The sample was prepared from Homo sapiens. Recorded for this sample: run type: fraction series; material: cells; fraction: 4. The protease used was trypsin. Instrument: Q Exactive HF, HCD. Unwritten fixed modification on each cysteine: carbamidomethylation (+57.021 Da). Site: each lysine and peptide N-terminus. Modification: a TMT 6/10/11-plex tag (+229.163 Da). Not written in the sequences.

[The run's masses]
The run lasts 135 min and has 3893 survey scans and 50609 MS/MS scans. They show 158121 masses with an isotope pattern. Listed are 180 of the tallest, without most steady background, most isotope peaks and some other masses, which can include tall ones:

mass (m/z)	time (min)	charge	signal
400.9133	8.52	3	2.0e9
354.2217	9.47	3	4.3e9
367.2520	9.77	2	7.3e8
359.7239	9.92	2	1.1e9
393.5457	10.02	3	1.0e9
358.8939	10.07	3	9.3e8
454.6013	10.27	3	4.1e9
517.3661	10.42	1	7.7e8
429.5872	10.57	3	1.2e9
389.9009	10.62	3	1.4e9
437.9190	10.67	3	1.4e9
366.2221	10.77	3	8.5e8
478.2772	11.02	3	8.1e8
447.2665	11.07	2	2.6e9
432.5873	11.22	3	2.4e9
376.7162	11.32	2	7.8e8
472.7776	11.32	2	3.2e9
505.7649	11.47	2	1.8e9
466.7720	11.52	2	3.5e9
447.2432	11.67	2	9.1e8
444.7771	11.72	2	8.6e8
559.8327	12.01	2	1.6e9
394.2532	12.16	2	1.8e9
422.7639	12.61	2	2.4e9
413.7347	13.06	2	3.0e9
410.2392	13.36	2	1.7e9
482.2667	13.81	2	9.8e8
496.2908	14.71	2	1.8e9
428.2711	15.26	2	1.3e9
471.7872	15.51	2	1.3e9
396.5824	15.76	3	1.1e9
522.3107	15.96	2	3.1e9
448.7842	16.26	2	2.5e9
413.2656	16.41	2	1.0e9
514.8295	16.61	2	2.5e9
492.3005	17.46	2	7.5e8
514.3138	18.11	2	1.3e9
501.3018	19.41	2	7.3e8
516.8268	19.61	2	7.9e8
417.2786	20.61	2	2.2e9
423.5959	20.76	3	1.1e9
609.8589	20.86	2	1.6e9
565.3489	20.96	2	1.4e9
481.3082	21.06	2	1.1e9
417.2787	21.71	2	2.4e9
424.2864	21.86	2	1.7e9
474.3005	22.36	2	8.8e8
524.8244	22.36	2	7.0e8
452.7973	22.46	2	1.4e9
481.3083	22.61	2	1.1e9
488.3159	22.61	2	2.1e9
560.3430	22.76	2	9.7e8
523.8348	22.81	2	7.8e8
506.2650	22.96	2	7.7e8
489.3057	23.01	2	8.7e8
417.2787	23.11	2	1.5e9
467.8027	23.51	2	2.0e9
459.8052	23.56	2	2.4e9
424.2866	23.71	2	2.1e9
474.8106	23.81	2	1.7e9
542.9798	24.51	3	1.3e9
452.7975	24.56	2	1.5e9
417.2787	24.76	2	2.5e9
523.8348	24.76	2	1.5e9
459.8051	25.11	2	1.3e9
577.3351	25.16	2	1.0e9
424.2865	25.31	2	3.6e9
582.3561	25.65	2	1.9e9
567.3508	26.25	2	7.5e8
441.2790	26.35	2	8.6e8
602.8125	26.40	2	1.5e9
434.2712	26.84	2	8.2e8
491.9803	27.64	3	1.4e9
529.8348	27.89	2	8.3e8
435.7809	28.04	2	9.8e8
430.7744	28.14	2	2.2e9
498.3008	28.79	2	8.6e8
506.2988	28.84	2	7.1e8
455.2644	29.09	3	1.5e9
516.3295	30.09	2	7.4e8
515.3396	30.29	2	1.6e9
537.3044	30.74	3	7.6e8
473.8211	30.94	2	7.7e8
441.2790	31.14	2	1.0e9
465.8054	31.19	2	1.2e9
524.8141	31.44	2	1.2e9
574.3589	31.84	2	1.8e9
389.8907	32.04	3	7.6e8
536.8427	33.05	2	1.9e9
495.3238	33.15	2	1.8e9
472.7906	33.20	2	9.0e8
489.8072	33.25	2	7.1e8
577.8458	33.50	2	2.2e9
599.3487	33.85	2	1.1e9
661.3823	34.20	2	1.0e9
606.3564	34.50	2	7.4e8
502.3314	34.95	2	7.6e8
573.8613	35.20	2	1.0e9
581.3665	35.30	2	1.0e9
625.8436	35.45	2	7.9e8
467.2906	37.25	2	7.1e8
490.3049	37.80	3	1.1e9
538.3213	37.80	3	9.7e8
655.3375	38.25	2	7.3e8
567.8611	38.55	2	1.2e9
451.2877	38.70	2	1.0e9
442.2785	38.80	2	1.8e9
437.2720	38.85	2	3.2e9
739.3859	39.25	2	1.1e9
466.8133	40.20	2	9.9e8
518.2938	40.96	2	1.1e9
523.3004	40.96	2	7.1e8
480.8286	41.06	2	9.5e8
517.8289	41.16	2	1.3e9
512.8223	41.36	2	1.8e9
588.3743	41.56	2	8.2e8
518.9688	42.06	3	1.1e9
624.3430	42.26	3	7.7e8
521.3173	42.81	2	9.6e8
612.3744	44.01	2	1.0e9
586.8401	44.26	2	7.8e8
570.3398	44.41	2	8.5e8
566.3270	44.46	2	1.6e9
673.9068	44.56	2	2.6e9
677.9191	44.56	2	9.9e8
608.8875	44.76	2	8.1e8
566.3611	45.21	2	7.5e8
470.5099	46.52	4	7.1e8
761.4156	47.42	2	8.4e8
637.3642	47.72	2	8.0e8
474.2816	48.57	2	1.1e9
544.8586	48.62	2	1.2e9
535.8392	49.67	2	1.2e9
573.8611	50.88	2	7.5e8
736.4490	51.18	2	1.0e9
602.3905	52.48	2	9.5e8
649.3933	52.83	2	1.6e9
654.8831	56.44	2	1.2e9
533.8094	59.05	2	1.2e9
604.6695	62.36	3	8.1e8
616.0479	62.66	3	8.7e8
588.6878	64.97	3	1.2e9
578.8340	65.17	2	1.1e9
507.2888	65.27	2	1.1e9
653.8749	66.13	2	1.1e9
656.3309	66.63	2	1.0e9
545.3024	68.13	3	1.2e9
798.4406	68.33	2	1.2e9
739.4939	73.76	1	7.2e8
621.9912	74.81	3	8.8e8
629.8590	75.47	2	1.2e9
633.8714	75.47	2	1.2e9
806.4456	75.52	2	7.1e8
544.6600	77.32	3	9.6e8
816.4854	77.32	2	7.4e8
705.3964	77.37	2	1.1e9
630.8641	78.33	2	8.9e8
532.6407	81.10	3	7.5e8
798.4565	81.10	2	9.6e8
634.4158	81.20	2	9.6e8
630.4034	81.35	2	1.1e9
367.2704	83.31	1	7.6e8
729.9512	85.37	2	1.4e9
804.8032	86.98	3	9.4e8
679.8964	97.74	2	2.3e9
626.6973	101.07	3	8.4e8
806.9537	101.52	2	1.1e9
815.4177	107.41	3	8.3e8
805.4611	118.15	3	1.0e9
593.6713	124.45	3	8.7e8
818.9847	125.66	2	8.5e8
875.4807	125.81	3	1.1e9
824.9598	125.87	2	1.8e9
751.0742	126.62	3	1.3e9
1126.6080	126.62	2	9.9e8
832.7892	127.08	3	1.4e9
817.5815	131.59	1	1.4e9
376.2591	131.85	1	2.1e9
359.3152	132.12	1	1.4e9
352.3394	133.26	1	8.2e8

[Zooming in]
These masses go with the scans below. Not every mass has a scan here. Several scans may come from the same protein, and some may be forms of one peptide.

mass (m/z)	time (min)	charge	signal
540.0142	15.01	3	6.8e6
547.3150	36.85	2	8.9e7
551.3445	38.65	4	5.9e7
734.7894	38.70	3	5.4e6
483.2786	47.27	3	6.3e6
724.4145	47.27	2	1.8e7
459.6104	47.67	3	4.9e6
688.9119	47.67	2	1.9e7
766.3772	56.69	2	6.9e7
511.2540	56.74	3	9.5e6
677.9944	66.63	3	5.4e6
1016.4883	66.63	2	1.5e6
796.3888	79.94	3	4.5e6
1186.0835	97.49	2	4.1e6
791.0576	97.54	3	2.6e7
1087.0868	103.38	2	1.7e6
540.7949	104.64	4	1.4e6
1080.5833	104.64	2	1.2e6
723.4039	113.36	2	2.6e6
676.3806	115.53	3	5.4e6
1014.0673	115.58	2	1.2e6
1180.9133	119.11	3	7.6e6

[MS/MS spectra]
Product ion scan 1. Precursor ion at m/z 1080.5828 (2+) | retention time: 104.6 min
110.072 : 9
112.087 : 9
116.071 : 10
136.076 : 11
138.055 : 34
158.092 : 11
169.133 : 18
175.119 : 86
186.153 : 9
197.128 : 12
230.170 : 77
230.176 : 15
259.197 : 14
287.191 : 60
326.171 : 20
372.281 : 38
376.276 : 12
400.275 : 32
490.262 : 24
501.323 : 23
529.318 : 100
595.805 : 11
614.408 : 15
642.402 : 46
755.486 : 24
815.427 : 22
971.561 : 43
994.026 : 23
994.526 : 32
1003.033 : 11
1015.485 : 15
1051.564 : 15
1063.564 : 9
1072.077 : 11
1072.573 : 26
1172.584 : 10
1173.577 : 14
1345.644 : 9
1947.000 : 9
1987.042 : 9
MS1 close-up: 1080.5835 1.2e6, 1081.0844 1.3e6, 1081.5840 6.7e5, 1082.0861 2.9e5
Ions assigned: {"immonium R-NH3": 112.087, "y1-NH3": 158.092, "internal PV-CO": 169.133, "y1": 175.119, "internal PV": 197.128, "intact tag": 230.170, "a1": 259.197, "b1": 287.191, "internal PVE": 326.171, "a2": 372.281, "b2": 400.275, "y4": 490.262, "a3": 501.323, "b3": 529.318, "a4": 614.408, "b4": 642.402, "b5": 755.486, "y7": 815.427, "b7": 971.561, "precursor-NH3^2+": 1072.077, "precursor-NH3^2+ M+1": 1072.573}
Plausible peptides:
1) GIEILTDMSRPVELSDR [99%]
Source protein: T-complex protein 1 subunit delta (CCT4, P50991)

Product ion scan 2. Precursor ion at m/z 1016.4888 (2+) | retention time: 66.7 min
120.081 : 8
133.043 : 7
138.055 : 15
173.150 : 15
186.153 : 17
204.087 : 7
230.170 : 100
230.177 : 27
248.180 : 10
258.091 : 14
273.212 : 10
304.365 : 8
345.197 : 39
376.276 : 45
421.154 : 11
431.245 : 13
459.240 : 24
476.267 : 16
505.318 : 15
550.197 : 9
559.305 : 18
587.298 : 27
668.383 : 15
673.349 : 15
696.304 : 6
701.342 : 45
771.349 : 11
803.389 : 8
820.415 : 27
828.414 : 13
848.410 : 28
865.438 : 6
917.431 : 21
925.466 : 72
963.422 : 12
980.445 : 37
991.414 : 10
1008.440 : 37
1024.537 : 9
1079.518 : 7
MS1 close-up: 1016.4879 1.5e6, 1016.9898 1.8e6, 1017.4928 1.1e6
Ions assigned: {"immonium F": 120.081, "immonium C(cam)": 133.043, "intact tag": 230.170, "internal PC": 258.091, "b1": 345.197, "y1": 376.276, "internal PCY": 421.154, "a2": 431.245, "b2": 459.240, "y2": 505.318, "internal PCYE": 550.197, "a3": 559.305, "b3": 587.298, "y3": 668.383, "a4": 673.349, "b4": 701.342, "a5": 820.415, "y4": 828.414, "b5": 848.410, "y5": 925.466, "a6": 980.445, "b6-NH3": 991.414, "b6": 1008.440, "y6": 1024.537}
Plausible peptides:
1) DNQNFCVPCYEK [99%]
Source protein: Four and a half LIM domains protein 2 (FHL2, Q14192)

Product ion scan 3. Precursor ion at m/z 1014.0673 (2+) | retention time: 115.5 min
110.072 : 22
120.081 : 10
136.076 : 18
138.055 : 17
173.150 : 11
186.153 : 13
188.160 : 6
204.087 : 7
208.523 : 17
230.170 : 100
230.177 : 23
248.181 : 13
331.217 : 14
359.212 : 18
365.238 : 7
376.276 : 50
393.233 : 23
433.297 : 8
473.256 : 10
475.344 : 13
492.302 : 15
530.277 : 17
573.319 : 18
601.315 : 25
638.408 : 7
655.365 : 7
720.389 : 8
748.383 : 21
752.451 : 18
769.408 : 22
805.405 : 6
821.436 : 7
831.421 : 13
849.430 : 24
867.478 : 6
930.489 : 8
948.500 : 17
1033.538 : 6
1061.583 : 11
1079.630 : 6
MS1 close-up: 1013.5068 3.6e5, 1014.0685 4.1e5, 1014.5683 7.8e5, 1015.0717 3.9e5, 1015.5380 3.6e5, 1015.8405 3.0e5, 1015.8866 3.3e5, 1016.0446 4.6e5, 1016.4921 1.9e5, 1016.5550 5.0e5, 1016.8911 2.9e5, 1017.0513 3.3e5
Ions assigned: {"immonium F": 120.081, "immonium Y": 136.076, "intact tag": 230.170, "a1": 331.217, "b1": 359.212, "y1": 376.276, "b2": 473.256, "y2": 475.344, "b3": 530.277, "a4": 573.319, "b4": 601.315, "y3": 638.408, "a5": 720.389, "b5": 748.383, "y4": 752.451, "a6": 821.436, "b6-H2O": 831.421, "b6": 849.430, "y5": 867.478, "b7-H2O": 930.489, "b7": 948.500, "b8": 1061.583, "y7": 1079.630}
Plausible peptides:
1) ENGAFTVLVDNYVK [99%]
Source protein: Isoleucine--tRNA ligase, cytoplasmic (IARS1, P41252)

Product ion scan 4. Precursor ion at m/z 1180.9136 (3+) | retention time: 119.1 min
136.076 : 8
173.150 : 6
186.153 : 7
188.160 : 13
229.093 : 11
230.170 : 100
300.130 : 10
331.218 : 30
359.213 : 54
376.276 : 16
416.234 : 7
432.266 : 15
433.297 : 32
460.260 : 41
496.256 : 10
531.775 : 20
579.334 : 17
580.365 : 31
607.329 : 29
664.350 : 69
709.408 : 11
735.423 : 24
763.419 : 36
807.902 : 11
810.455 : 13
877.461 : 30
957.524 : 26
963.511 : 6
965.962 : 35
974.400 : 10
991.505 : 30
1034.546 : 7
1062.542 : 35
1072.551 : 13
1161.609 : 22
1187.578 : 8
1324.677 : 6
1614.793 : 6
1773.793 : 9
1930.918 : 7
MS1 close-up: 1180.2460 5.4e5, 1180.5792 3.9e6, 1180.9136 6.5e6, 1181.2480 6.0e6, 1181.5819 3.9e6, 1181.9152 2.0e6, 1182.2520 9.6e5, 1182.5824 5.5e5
Ions assigned: {"immonium Y": 136.076, "internal NN": 229.093, "intact tag": 230.170, "internal NNA": 300.130, "a1": 331.218, "b1": 359.213, "y1": 376.276, "a2": 432.266, "y2": 433.297, "b2": 460.260, "a3": 579.334, "y3": 580.365, "b3": 607.329, "b4": 664.350, "y4": 709.408, "a5": 735.423, "b5": 763.419, "y12^2+": 807.902, "y5": 810.455, "b6": 877.461, "y6": 957.524, "a7": 963.511, "y15^2+": 965.962, "b7": 991.505, "a8": 1034.546, "b8": 1062.542, "y7": 1072.551, "b9": 1161.609, "y8": 1187.578, "b10": 1324.677, "y12": 1614.793, "y15": 1930.918}
Plausible peptides:
1) ETFGVNNAVYGIDAMNPSSRDDFTEFGK picked at isotope +1 [99%]
Source protein: Eukaryotic translation initiation factor 3 subunit J (EIF3J, O75822)

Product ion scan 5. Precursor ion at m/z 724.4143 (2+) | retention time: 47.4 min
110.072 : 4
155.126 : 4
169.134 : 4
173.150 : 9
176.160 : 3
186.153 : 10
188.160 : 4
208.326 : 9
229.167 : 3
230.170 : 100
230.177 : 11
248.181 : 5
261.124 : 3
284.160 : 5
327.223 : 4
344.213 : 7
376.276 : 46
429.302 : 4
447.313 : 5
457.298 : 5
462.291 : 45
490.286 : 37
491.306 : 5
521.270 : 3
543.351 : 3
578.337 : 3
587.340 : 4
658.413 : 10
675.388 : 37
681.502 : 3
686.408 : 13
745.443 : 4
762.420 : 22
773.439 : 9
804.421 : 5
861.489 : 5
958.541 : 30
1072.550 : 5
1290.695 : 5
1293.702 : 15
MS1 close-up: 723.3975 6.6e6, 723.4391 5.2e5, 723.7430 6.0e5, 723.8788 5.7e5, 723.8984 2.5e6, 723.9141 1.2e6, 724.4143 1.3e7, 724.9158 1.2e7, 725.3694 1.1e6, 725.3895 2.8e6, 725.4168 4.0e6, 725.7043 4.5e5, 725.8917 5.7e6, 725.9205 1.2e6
Ions assigned: {"intact tag": 230.170, "internal YP": 261.124, "internal PVS": 284.160, "b1": 327.223, "y1": 376.276, "a2": 462.291, "b2": 490.286, "y2": 491.306, "y3": 578.337, "b3": 587.340, "a4": 658.413, "y4": 675.388, "b4": 686.408, "a5": 745.443, "y5": 762.420, "b5": 773.439, "y6": 861.489, "y7": 958.541, "b8": 1072.550}
Plausible peptides:
1) PYPVSPSDK [99%]
Source protein: Isoleucine--tRNA ligase, cytoplasmic (IARS1, P41252)

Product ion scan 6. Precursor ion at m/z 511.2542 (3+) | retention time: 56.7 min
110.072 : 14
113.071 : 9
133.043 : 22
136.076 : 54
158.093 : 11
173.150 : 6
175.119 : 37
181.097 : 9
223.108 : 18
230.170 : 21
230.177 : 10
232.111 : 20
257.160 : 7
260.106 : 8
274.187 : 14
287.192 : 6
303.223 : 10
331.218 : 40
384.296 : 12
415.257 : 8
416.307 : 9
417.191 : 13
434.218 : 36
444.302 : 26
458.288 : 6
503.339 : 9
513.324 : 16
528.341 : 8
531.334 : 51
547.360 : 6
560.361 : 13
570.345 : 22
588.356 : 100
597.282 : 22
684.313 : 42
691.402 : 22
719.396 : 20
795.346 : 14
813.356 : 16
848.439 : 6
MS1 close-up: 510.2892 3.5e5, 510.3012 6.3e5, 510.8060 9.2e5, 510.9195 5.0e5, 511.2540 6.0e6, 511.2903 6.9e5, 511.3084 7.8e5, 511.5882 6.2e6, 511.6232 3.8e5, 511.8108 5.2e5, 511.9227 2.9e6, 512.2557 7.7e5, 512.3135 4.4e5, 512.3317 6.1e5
Ions assigned: {"immonium C(cam)": 133.043, "immonium Y": 136.076, "y1-NH3": 158.093, "y1": 175.119, "intact tag": 230.170, "internal CV-CO": 232.111, "y2-NH3": 257.160, "internal CV": 260.106, "y2": 274.187, "a1": 303.223, "b1": 331.218, "a2": 416.307, "y3-NH3": 417.191, "y3": 434.218, "b2": 444.302, "a3": 503.339, "b3-H2O": 513.324, "b3": 531.334, "a4": 560.361, "b4-H2O": 570.345, "b4": 588.356, "y4": 597.282, "y5": 684.313, "a5": 691.402, "b5": 719.396, "y6-H2O": 795.346, "y6": 813.356, "b6": 848.439}
Plausible peptides:
1) TLSGMESYCVR [99%]
Source protein: T-complex protein 1 subunit delta (CCT4, P50991)

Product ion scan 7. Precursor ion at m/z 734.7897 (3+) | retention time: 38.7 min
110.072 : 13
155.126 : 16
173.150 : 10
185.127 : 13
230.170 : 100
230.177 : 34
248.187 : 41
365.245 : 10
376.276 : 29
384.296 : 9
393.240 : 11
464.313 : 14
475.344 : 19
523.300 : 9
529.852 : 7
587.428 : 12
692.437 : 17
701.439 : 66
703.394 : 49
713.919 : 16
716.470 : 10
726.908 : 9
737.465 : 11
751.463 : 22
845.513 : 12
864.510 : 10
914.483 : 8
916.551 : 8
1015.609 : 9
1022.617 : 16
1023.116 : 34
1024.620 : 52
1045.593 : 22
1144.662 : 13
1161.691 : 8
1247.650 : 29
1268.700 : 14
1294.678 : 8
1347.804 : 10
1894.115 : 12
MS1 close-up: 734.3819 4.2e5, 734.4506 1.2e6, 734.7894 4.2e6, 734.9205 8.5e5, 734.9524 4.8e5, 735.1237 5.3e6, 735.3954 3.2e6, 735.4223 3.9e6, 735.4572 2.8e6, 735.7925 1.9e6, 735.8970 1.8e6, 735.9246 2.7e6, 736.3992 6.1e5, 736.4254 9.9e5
Ions assigned: {"intact tag": 230.170, "y1": 376.276, "y2": 475.344, "b5^2+": 523.300, "y5^2+": 529.852, "b1": 587.428, "y4": 701.439, "b2": 716.470, "b7^2+": 751.463, "b3": 845.513, "b9^2+": 864.510, "b4": 916.551, "b5": 1045.593, "b6": 1144.662}
Plausible peptides:
1) KEEAEVKPEVK [99%]
Source protein: Eukaryotic translation initiation factor 3 subunit J (EIF3J, O75822)

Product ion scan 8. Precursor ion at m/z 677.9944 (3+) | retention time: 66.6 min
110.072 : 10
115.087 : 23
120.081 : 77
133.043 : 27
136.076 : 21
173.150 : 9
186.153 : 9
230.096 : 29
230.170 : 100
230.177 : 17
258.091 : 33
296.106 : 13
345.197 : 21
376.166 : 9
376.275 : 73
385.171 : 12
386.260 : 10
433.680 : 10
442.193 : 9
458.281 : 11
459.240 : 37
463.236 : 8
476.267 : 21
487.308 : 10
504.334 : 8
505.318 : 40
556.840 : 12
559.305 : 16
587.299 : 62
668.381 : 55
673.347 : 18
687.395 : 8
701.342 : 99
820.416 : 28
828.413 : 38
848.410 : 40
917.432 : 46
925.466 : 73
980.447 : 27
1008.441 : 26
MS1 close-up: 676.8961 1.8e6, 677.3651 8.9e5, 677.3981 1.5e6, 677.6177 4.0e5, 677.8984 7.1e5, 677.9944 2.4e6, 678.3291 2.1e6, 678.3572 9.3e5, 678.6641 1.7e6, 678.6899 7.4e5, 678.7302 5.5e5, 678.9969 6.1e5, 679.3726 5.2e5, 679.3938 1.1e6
The same neutral mass as scan 2, in a different charge state and at about the same time. Recurring here: scan 2's b4, b5, b6, y1, y2, y3, y4 and y5.
Ions assigned: {"immonium F": 120.081, "immonium C(cam)": 133.043, "immonium Y": 136.076, "internal PC-CO": 230.096, "intact tag": 230.170, "internal PC": 258.091, "b1": 345.197, "y1": 376.275, "b2": 459.240, "y5^2+": 463.236, "y2-H2O": 487.308, "y2": 505.318, "a3": 559.305, "b3": 587.299, "y3": 668.381, "a4": 673.347, "b4": 701.342, "a5": 820.416, "y4": 828.413, "b5": 848.410, "y5": 925.466, "a6": 980.447, "b6": 1008.441}
Plausible peptides:
1) DNQNFCVPCYEK [99%]
Source protein: Four and a half LIM domains protein 2 (FHL2, Q14192)

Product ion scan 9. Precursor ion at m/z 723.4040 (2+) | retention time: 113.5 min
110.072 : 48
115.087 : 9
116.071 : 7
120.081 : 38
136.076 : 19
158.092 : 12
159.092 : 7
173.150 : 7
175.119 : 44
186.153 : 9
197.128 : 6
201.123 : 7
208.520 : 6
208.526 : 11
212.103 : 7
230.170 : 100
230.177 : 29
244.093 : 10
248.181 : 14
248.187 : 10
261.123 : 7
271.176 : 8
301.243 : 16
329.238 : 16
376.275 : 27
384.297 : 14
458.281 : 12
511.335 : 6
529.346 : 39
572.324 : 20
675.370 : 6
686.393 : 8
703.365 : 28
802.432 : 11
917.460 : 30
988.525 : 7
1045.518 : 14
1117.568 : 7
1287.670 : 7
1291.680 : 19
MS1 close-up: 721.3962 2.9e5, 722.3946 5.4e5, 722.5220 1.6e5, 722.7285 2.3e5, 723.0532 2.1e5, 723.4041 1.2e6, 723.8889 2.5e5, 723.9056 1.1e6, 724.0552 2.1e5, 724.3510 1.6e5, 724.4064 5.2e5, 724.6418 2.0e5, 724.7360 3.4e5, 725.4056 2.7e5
Ions assigned: {"y1-NH3": 158.092, "y1": 175.119, "intact tag": 230.170, "y2-NH3": 271.176, "a1": 301.243, "b1": 329.238, "b2": 458.281, "y4-H2O": 511.335, "y4": 529.346, "b3": 572.324, "a4": 675.370, "b4": 703.365, "b5": 802.432, "b6": 917.460, "y8": 988.525, "b7": 1045.518, "y9": 1117.568}
Plausible peptides:
1) VENMVDQLLR [99%]
Source protein: Isoleucine--tRNA ligase, cytoplasmic (IARS1, P41252)

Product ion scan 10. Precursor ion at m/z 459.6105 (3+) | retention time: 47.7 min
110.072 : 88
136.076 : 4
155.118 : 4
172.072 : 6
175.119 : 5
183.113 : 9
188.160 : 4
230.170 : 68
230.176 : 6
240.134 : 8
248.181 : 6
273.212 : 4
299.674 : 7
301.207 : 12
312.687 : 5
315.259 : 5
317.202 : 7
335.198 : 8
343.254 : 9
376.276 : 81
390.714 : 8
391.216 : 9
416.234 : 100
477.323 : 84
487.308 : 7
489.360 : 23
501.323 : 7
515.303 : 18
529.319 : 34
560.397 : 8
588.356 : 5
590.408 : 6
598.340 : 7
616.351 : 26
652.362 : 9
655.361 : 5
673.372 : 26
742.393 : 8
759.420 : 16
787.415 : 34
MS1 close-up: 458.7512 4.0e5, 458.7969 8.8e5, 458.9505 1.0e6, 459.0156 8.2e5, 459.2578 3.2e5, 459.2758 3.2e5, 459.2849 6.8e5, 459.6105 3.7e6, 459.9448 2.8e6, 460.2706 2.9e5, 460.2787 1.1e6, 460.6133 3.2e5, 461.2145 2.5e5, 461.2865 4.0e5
Ions assigned: {"internal GN": 172.072, "intact tag": 230.170, "a1": 273.212, "b1": 301.207, "y1": 376.276, "b2": 416.234, "y2": 477.323, "a3": 501.323, "b3": 529.319, "a4": 588.356, "y3": 590.408, "b4-H2O": 598.340, "b4": 616.351, "b5-H2O": 655.361, "b5": 673.372, "a6": 759.420, "b6": 787.415}
Plausible peptides:
1) ADISGNITK [99%]
Source protein: Glycolipid transfer protein (GLTP, Q9NZD2)

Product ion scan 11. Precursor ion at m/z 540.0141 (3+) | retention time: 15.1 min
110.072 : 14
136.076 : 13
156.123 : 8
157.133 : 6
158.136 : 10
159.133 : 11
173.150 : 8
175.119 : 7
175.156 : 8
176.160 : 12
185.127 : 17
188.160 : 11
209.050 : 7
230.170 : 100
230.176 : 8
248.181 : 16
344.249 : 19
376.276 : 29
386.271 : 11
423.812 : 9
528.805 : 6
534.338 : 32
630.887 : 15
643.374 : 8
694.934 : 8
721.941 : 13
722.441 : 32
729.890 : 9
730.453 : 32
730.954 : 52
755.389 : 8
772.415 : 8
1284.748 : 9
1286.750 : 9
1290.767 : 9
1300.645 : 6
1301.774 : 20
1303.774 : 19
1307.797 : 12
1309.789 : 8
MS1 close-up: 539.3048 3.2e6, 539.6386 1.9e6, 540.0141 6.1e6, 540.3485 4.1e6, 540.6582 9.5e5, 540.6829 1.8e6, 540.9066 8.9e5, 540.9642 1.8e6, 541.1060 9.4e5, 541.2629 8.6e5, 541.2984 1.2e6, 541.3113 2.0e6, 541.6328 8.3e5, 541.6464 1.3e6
Ions assigned: {"intact tag": 230.170, "y1": 376.276, "b1": 386.271, "y3^2+": 423.812, "precursor-NH3^3+": 534.338, "b3": 643.374, "b4-NH3": 755.389, "b4": 772.415}
Plausible peptides:
1) RQEEIKK [95%]
Source protein: Eukaryotic translation initiation factor 3 subunit J (EIF3J, O75822)

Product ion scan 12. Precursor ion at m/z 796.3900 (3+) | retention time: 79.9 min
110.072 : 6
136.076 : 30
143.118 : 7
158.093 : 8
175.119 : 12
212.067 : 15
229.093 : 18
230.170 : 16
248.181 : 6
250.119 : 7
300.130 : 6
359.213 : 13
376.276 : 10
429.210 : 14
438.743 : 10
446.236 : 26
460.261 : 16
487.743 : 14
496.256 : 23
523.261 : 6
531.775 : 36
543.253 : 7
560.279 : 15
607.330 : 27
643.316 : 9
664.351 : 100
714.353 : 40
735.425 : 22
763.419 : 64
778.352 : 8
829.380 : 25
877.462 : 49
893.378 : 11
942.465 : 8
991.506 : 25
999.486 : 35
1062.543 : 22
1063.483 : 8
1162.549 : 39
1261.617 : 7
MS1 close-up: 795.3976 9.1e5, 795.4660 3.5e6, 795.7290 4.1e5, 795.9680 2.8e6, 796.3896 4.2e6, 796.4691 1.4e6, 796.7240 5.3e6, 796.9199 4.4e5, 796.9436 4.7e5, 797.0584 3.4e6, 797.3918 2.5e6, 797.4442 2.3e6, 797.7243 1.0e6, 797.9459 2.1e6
Ions assigned: {"immonium Y": 136.076, "y1-NH3": 158.093, "y1": 175.119, "internal NN": 229.093, "intact tag": 230.170, "internal NNA": 300.130, "b1": 359.213, "y4-NH3": 429.210, "y4": 446.236, "b2": 460.261, "y5-NH3": 543.253, "y5": 560.279, "b3": 607.330, "y6-CH4SO": 643.316, "b4": 664.351, "y7-CH4SO": 714.353, "a5": 735.425, "b5": 763.419, "y7": 778.352, "y8-CH4SO": 829.380, "b6": 877.462, "y8": 893.378, "y9-CH4SO": 942.465, "b7": 991.506, "y10-CH4SO": 999.486, "b8": 1062.543, "y10": 1063.483, "y11-CH4SO": 1162.549, "y12-CH4SO": 1261.617}
Plausible peptides:
1) ETFGVNNAVYGIDAM[Oxidation]NPSSR [99%]
Source protein: Eukaryotic translation initiation factor 3 subunit J (EIF3J, O75822)

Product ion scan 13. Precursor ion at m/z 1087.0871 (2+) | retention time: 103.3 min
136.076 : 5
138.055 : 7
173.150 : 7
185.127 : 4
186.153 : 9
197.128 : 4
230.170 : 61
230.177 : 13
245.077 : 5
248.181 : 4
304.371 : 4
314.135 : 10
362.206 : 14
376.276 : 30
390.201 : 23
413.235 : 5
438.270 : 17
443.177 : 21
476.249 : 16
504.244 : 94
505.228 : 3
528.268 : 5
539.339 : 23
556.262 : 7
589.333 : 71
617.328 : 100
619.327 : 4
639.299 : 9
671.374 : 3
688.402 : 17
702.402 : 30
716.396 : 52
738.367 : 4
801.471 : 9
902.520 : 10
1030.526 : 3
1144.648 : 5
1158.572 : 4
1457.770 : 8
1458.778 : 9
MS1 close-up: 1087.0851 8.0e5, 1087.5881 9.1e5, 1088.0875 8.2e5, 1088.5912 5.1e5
Ions assigned: {"immonium Y": 136.076, "internal VP": 197.128, "intact tag": 230.170, "internal DE": 245.077, "internal PTD": 314.135, "a1": 362.206, "y1": 376.276, "b1": 390.201, "internal PTDE": 443.177, "a2": 476.249, "b2": 504.244, "y2": 539.339, "internal PTDEI": 556.262, "a3": 589.333, "b3": 617.328, "a4": 688.402, "y3": 702.402, "b4": 716.396, "y4": 801.471, "y5": 902.520, "y7": 1144.648, "b8": 1158.572, "y10": 1457.770, "y10 M+1": 1458.778}
Plausible peptides:
1) CNLVPTDEITVYYK [99%]
Source protein: Isoleucine--tRNA ligase, cytoplasmic (IARS1, P41252)

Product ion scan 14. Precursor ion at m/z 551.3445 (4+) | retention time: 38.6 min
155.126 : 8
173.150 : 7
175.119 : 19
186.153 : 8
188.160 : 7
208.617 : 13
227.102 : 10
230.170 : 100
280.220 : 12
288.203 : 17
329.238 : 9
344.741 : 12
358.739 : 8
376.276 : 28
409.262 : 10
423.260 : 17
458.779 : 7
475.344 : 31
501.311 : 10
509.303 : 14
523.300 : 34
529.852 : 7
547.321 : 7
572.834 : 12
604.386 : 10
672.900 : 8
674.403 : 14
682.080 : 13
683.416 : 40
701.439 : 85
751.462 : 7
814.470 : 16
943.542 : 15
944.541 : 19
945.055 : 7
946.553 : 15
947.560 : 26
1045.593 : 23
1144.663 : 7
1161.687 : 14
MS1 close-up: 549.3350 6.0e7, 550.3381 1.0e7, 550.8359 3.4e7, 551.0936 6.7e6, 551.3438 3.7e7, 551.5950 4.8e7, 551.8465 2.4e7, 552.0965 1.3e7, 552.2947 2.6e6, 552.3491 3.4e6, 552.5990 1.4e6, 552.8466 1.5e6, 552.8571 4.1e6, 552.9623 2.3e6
Same neutral mass as scan 7, at another charge and at about the same time. Recurring here: that scan's b5, b5^2+, b6, b7^2+, y1, y2, y4 and y5^2+.
Ions assigned: {"internal PE": 227.102, "intact tag": 230.170, "b2^2+": 358.739, "y1": 376.276, "b3^2+": 423.260, "b4^2+": 458.779, "y2": 475.344, "b7^3+": 501.311, "b5^2+": 523.300, "y5^2+": 529.852, "b6^2+": 572.834, "y3": 604.386, "y4": 701.439, "b7^2+": 751.462, "b5": 1045.593, "b6": 1144.663}
Plausible peptides:
1) KEEAEVKPEVK [99%]
Source protein: Eukaryotic translation initiation factor 3 subunit J (EIF3J, O75822)

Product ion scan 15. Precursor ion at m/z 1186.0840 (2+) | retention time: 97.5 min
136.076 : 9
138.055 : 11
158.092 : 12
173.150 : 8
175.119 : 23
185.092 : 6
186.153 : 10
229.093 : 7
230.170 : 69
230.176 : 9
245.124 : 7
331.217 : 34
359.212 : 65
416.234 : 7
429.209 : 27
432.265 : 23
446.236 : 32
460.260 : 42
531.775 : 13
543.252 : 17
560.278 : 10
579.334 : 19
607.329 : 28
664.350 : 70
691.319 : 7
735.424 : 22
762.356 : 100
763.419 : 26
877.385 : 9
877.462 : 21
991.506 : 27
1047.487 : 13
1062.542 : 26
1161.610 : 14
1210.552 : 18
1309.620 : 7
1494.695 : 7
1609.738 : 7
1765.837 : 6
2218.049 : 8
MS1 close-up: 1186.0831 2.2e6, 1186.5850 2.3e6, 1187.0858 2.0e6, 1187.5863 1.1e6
Relative to scan 12, this peptide measures about 15.99 Da lighter. The peaks in common include that scan's b4, b5, b6, b7, b8, y1, y4 and y5. Moved by the same mass: that scan's y7 to 762.356, y8 to 877.385, y10 to 1047.487.
Ions assigned: {"immonium Y": 136.076, "y1-NH3": 158.092, "y1": 175.119, "internal PS": 185.092, "internal NN": 229.093, "intact tag": 230.170, "y2-NH3": 245.124, "a1": 331.217, "b1": 359.212, "y4-NH3": 429.209, "a2": 432.265, "y4": 446.236, "b2": 460.260, "y5-NH3": 543.252, "y5": 560.278, "a3": 579.334, "b3": 607.329, "b4": 664.350, "y6": 691.319, "a5": 735.424, "y7": 762.356, "b5": 763.419, "y8": 877.385, "b6": 877.462, "b7": 991.506, "y10": 1047.487, "b8": 1062.542, "b9": 1161.610, "y11": 1210.552, "y12": 1309.620, "y14": 1494.695}
Plausible peptides:
1) ETFGVNNAVYGIDAMNPSSR [99%]
Source protein: Eukaryotic translation initiation factor 3 subunit J (EIF3J, O75822)

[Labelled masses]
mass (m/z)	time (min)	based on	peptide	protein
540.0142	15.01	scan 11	RQEEIKK	EIF3J
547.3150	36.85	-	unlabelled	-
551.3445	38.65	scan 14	KEEAEVKPEVK	EIF3J
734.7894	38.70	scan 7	KEEAEVKPEVK	EIF3J
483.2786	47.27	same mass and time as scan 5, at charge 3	PYPVSPSDK	IARS1
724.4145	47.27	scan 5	PYPVSPSDK	IARS1
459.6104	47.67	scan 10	ADISGNITK	GLTP
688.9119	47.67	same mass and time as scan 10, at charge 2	ADISGNITK	GLTP
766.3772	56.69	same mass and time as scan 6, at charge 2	TLSGMESYCVR	CCT4
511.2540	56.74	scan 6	TLSGMESYCVR	CCT4
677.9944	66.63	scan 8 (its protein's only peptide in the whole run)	DNQNFCVPCYEK	FHL2 (rests on one peptide)
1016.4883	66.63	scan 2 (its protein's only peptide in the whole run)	DNQNFCVPCYEK	FHL2 (rests on one peptide)
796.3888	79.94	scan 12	ETFGVNNAVYGIDAM[Oxidation]NPSSR	EIF3J
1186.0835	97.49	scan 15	ETFGVNNAVYGIDAMNPSSR	EIF3J
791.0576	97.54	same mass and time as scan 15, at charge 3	ETFGVNNAVYGIDAMNPSSR	EIF3J
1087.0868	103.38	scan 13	CNLVPTDEITVYYK	IARS1
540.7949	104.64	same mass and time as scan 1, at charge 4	GIEILTDMSRPVELSDR	CCT4
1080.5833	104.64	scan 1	GIEILTDMSRPVELSDR	CCT4
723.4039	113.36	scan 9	VENMVDQLLR	IARS1
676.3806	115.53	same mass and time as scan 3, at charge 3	ENGAFTVLVDNYVK	IARS1
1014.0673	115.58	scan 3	ENGAFTVLVDNYVK	IARS1
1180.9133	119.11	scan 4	ETFGVNNAVYGIDAMNPSSRDDFTEFGK picked at isotope +1	EIF3J

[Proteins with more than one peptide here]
- Scans 1 and 6: 2 peptides of T-complex protein 1 subunit delta (CCT4, P50991). These scans cover residues 144-160 and 442-452 of its 539 residues.
- Scans 3, 5, 9 and 13: 4 peptides of Isoleucine--tRNA ligase, cytoplasmic (IARS1, P41252). These scans cover residues 301-314, 419-428, 1001-1014 and 1043-1051 of its 1262 residues.
- Scans 4, 7, 11, 12, 14 and 15: 4 peptides of Eukaryotic translation initiation factor 3 subunit J (EIF3J, O75822). These scans cover residues 60-70, 91-97 and 134-161 of its 258 residues.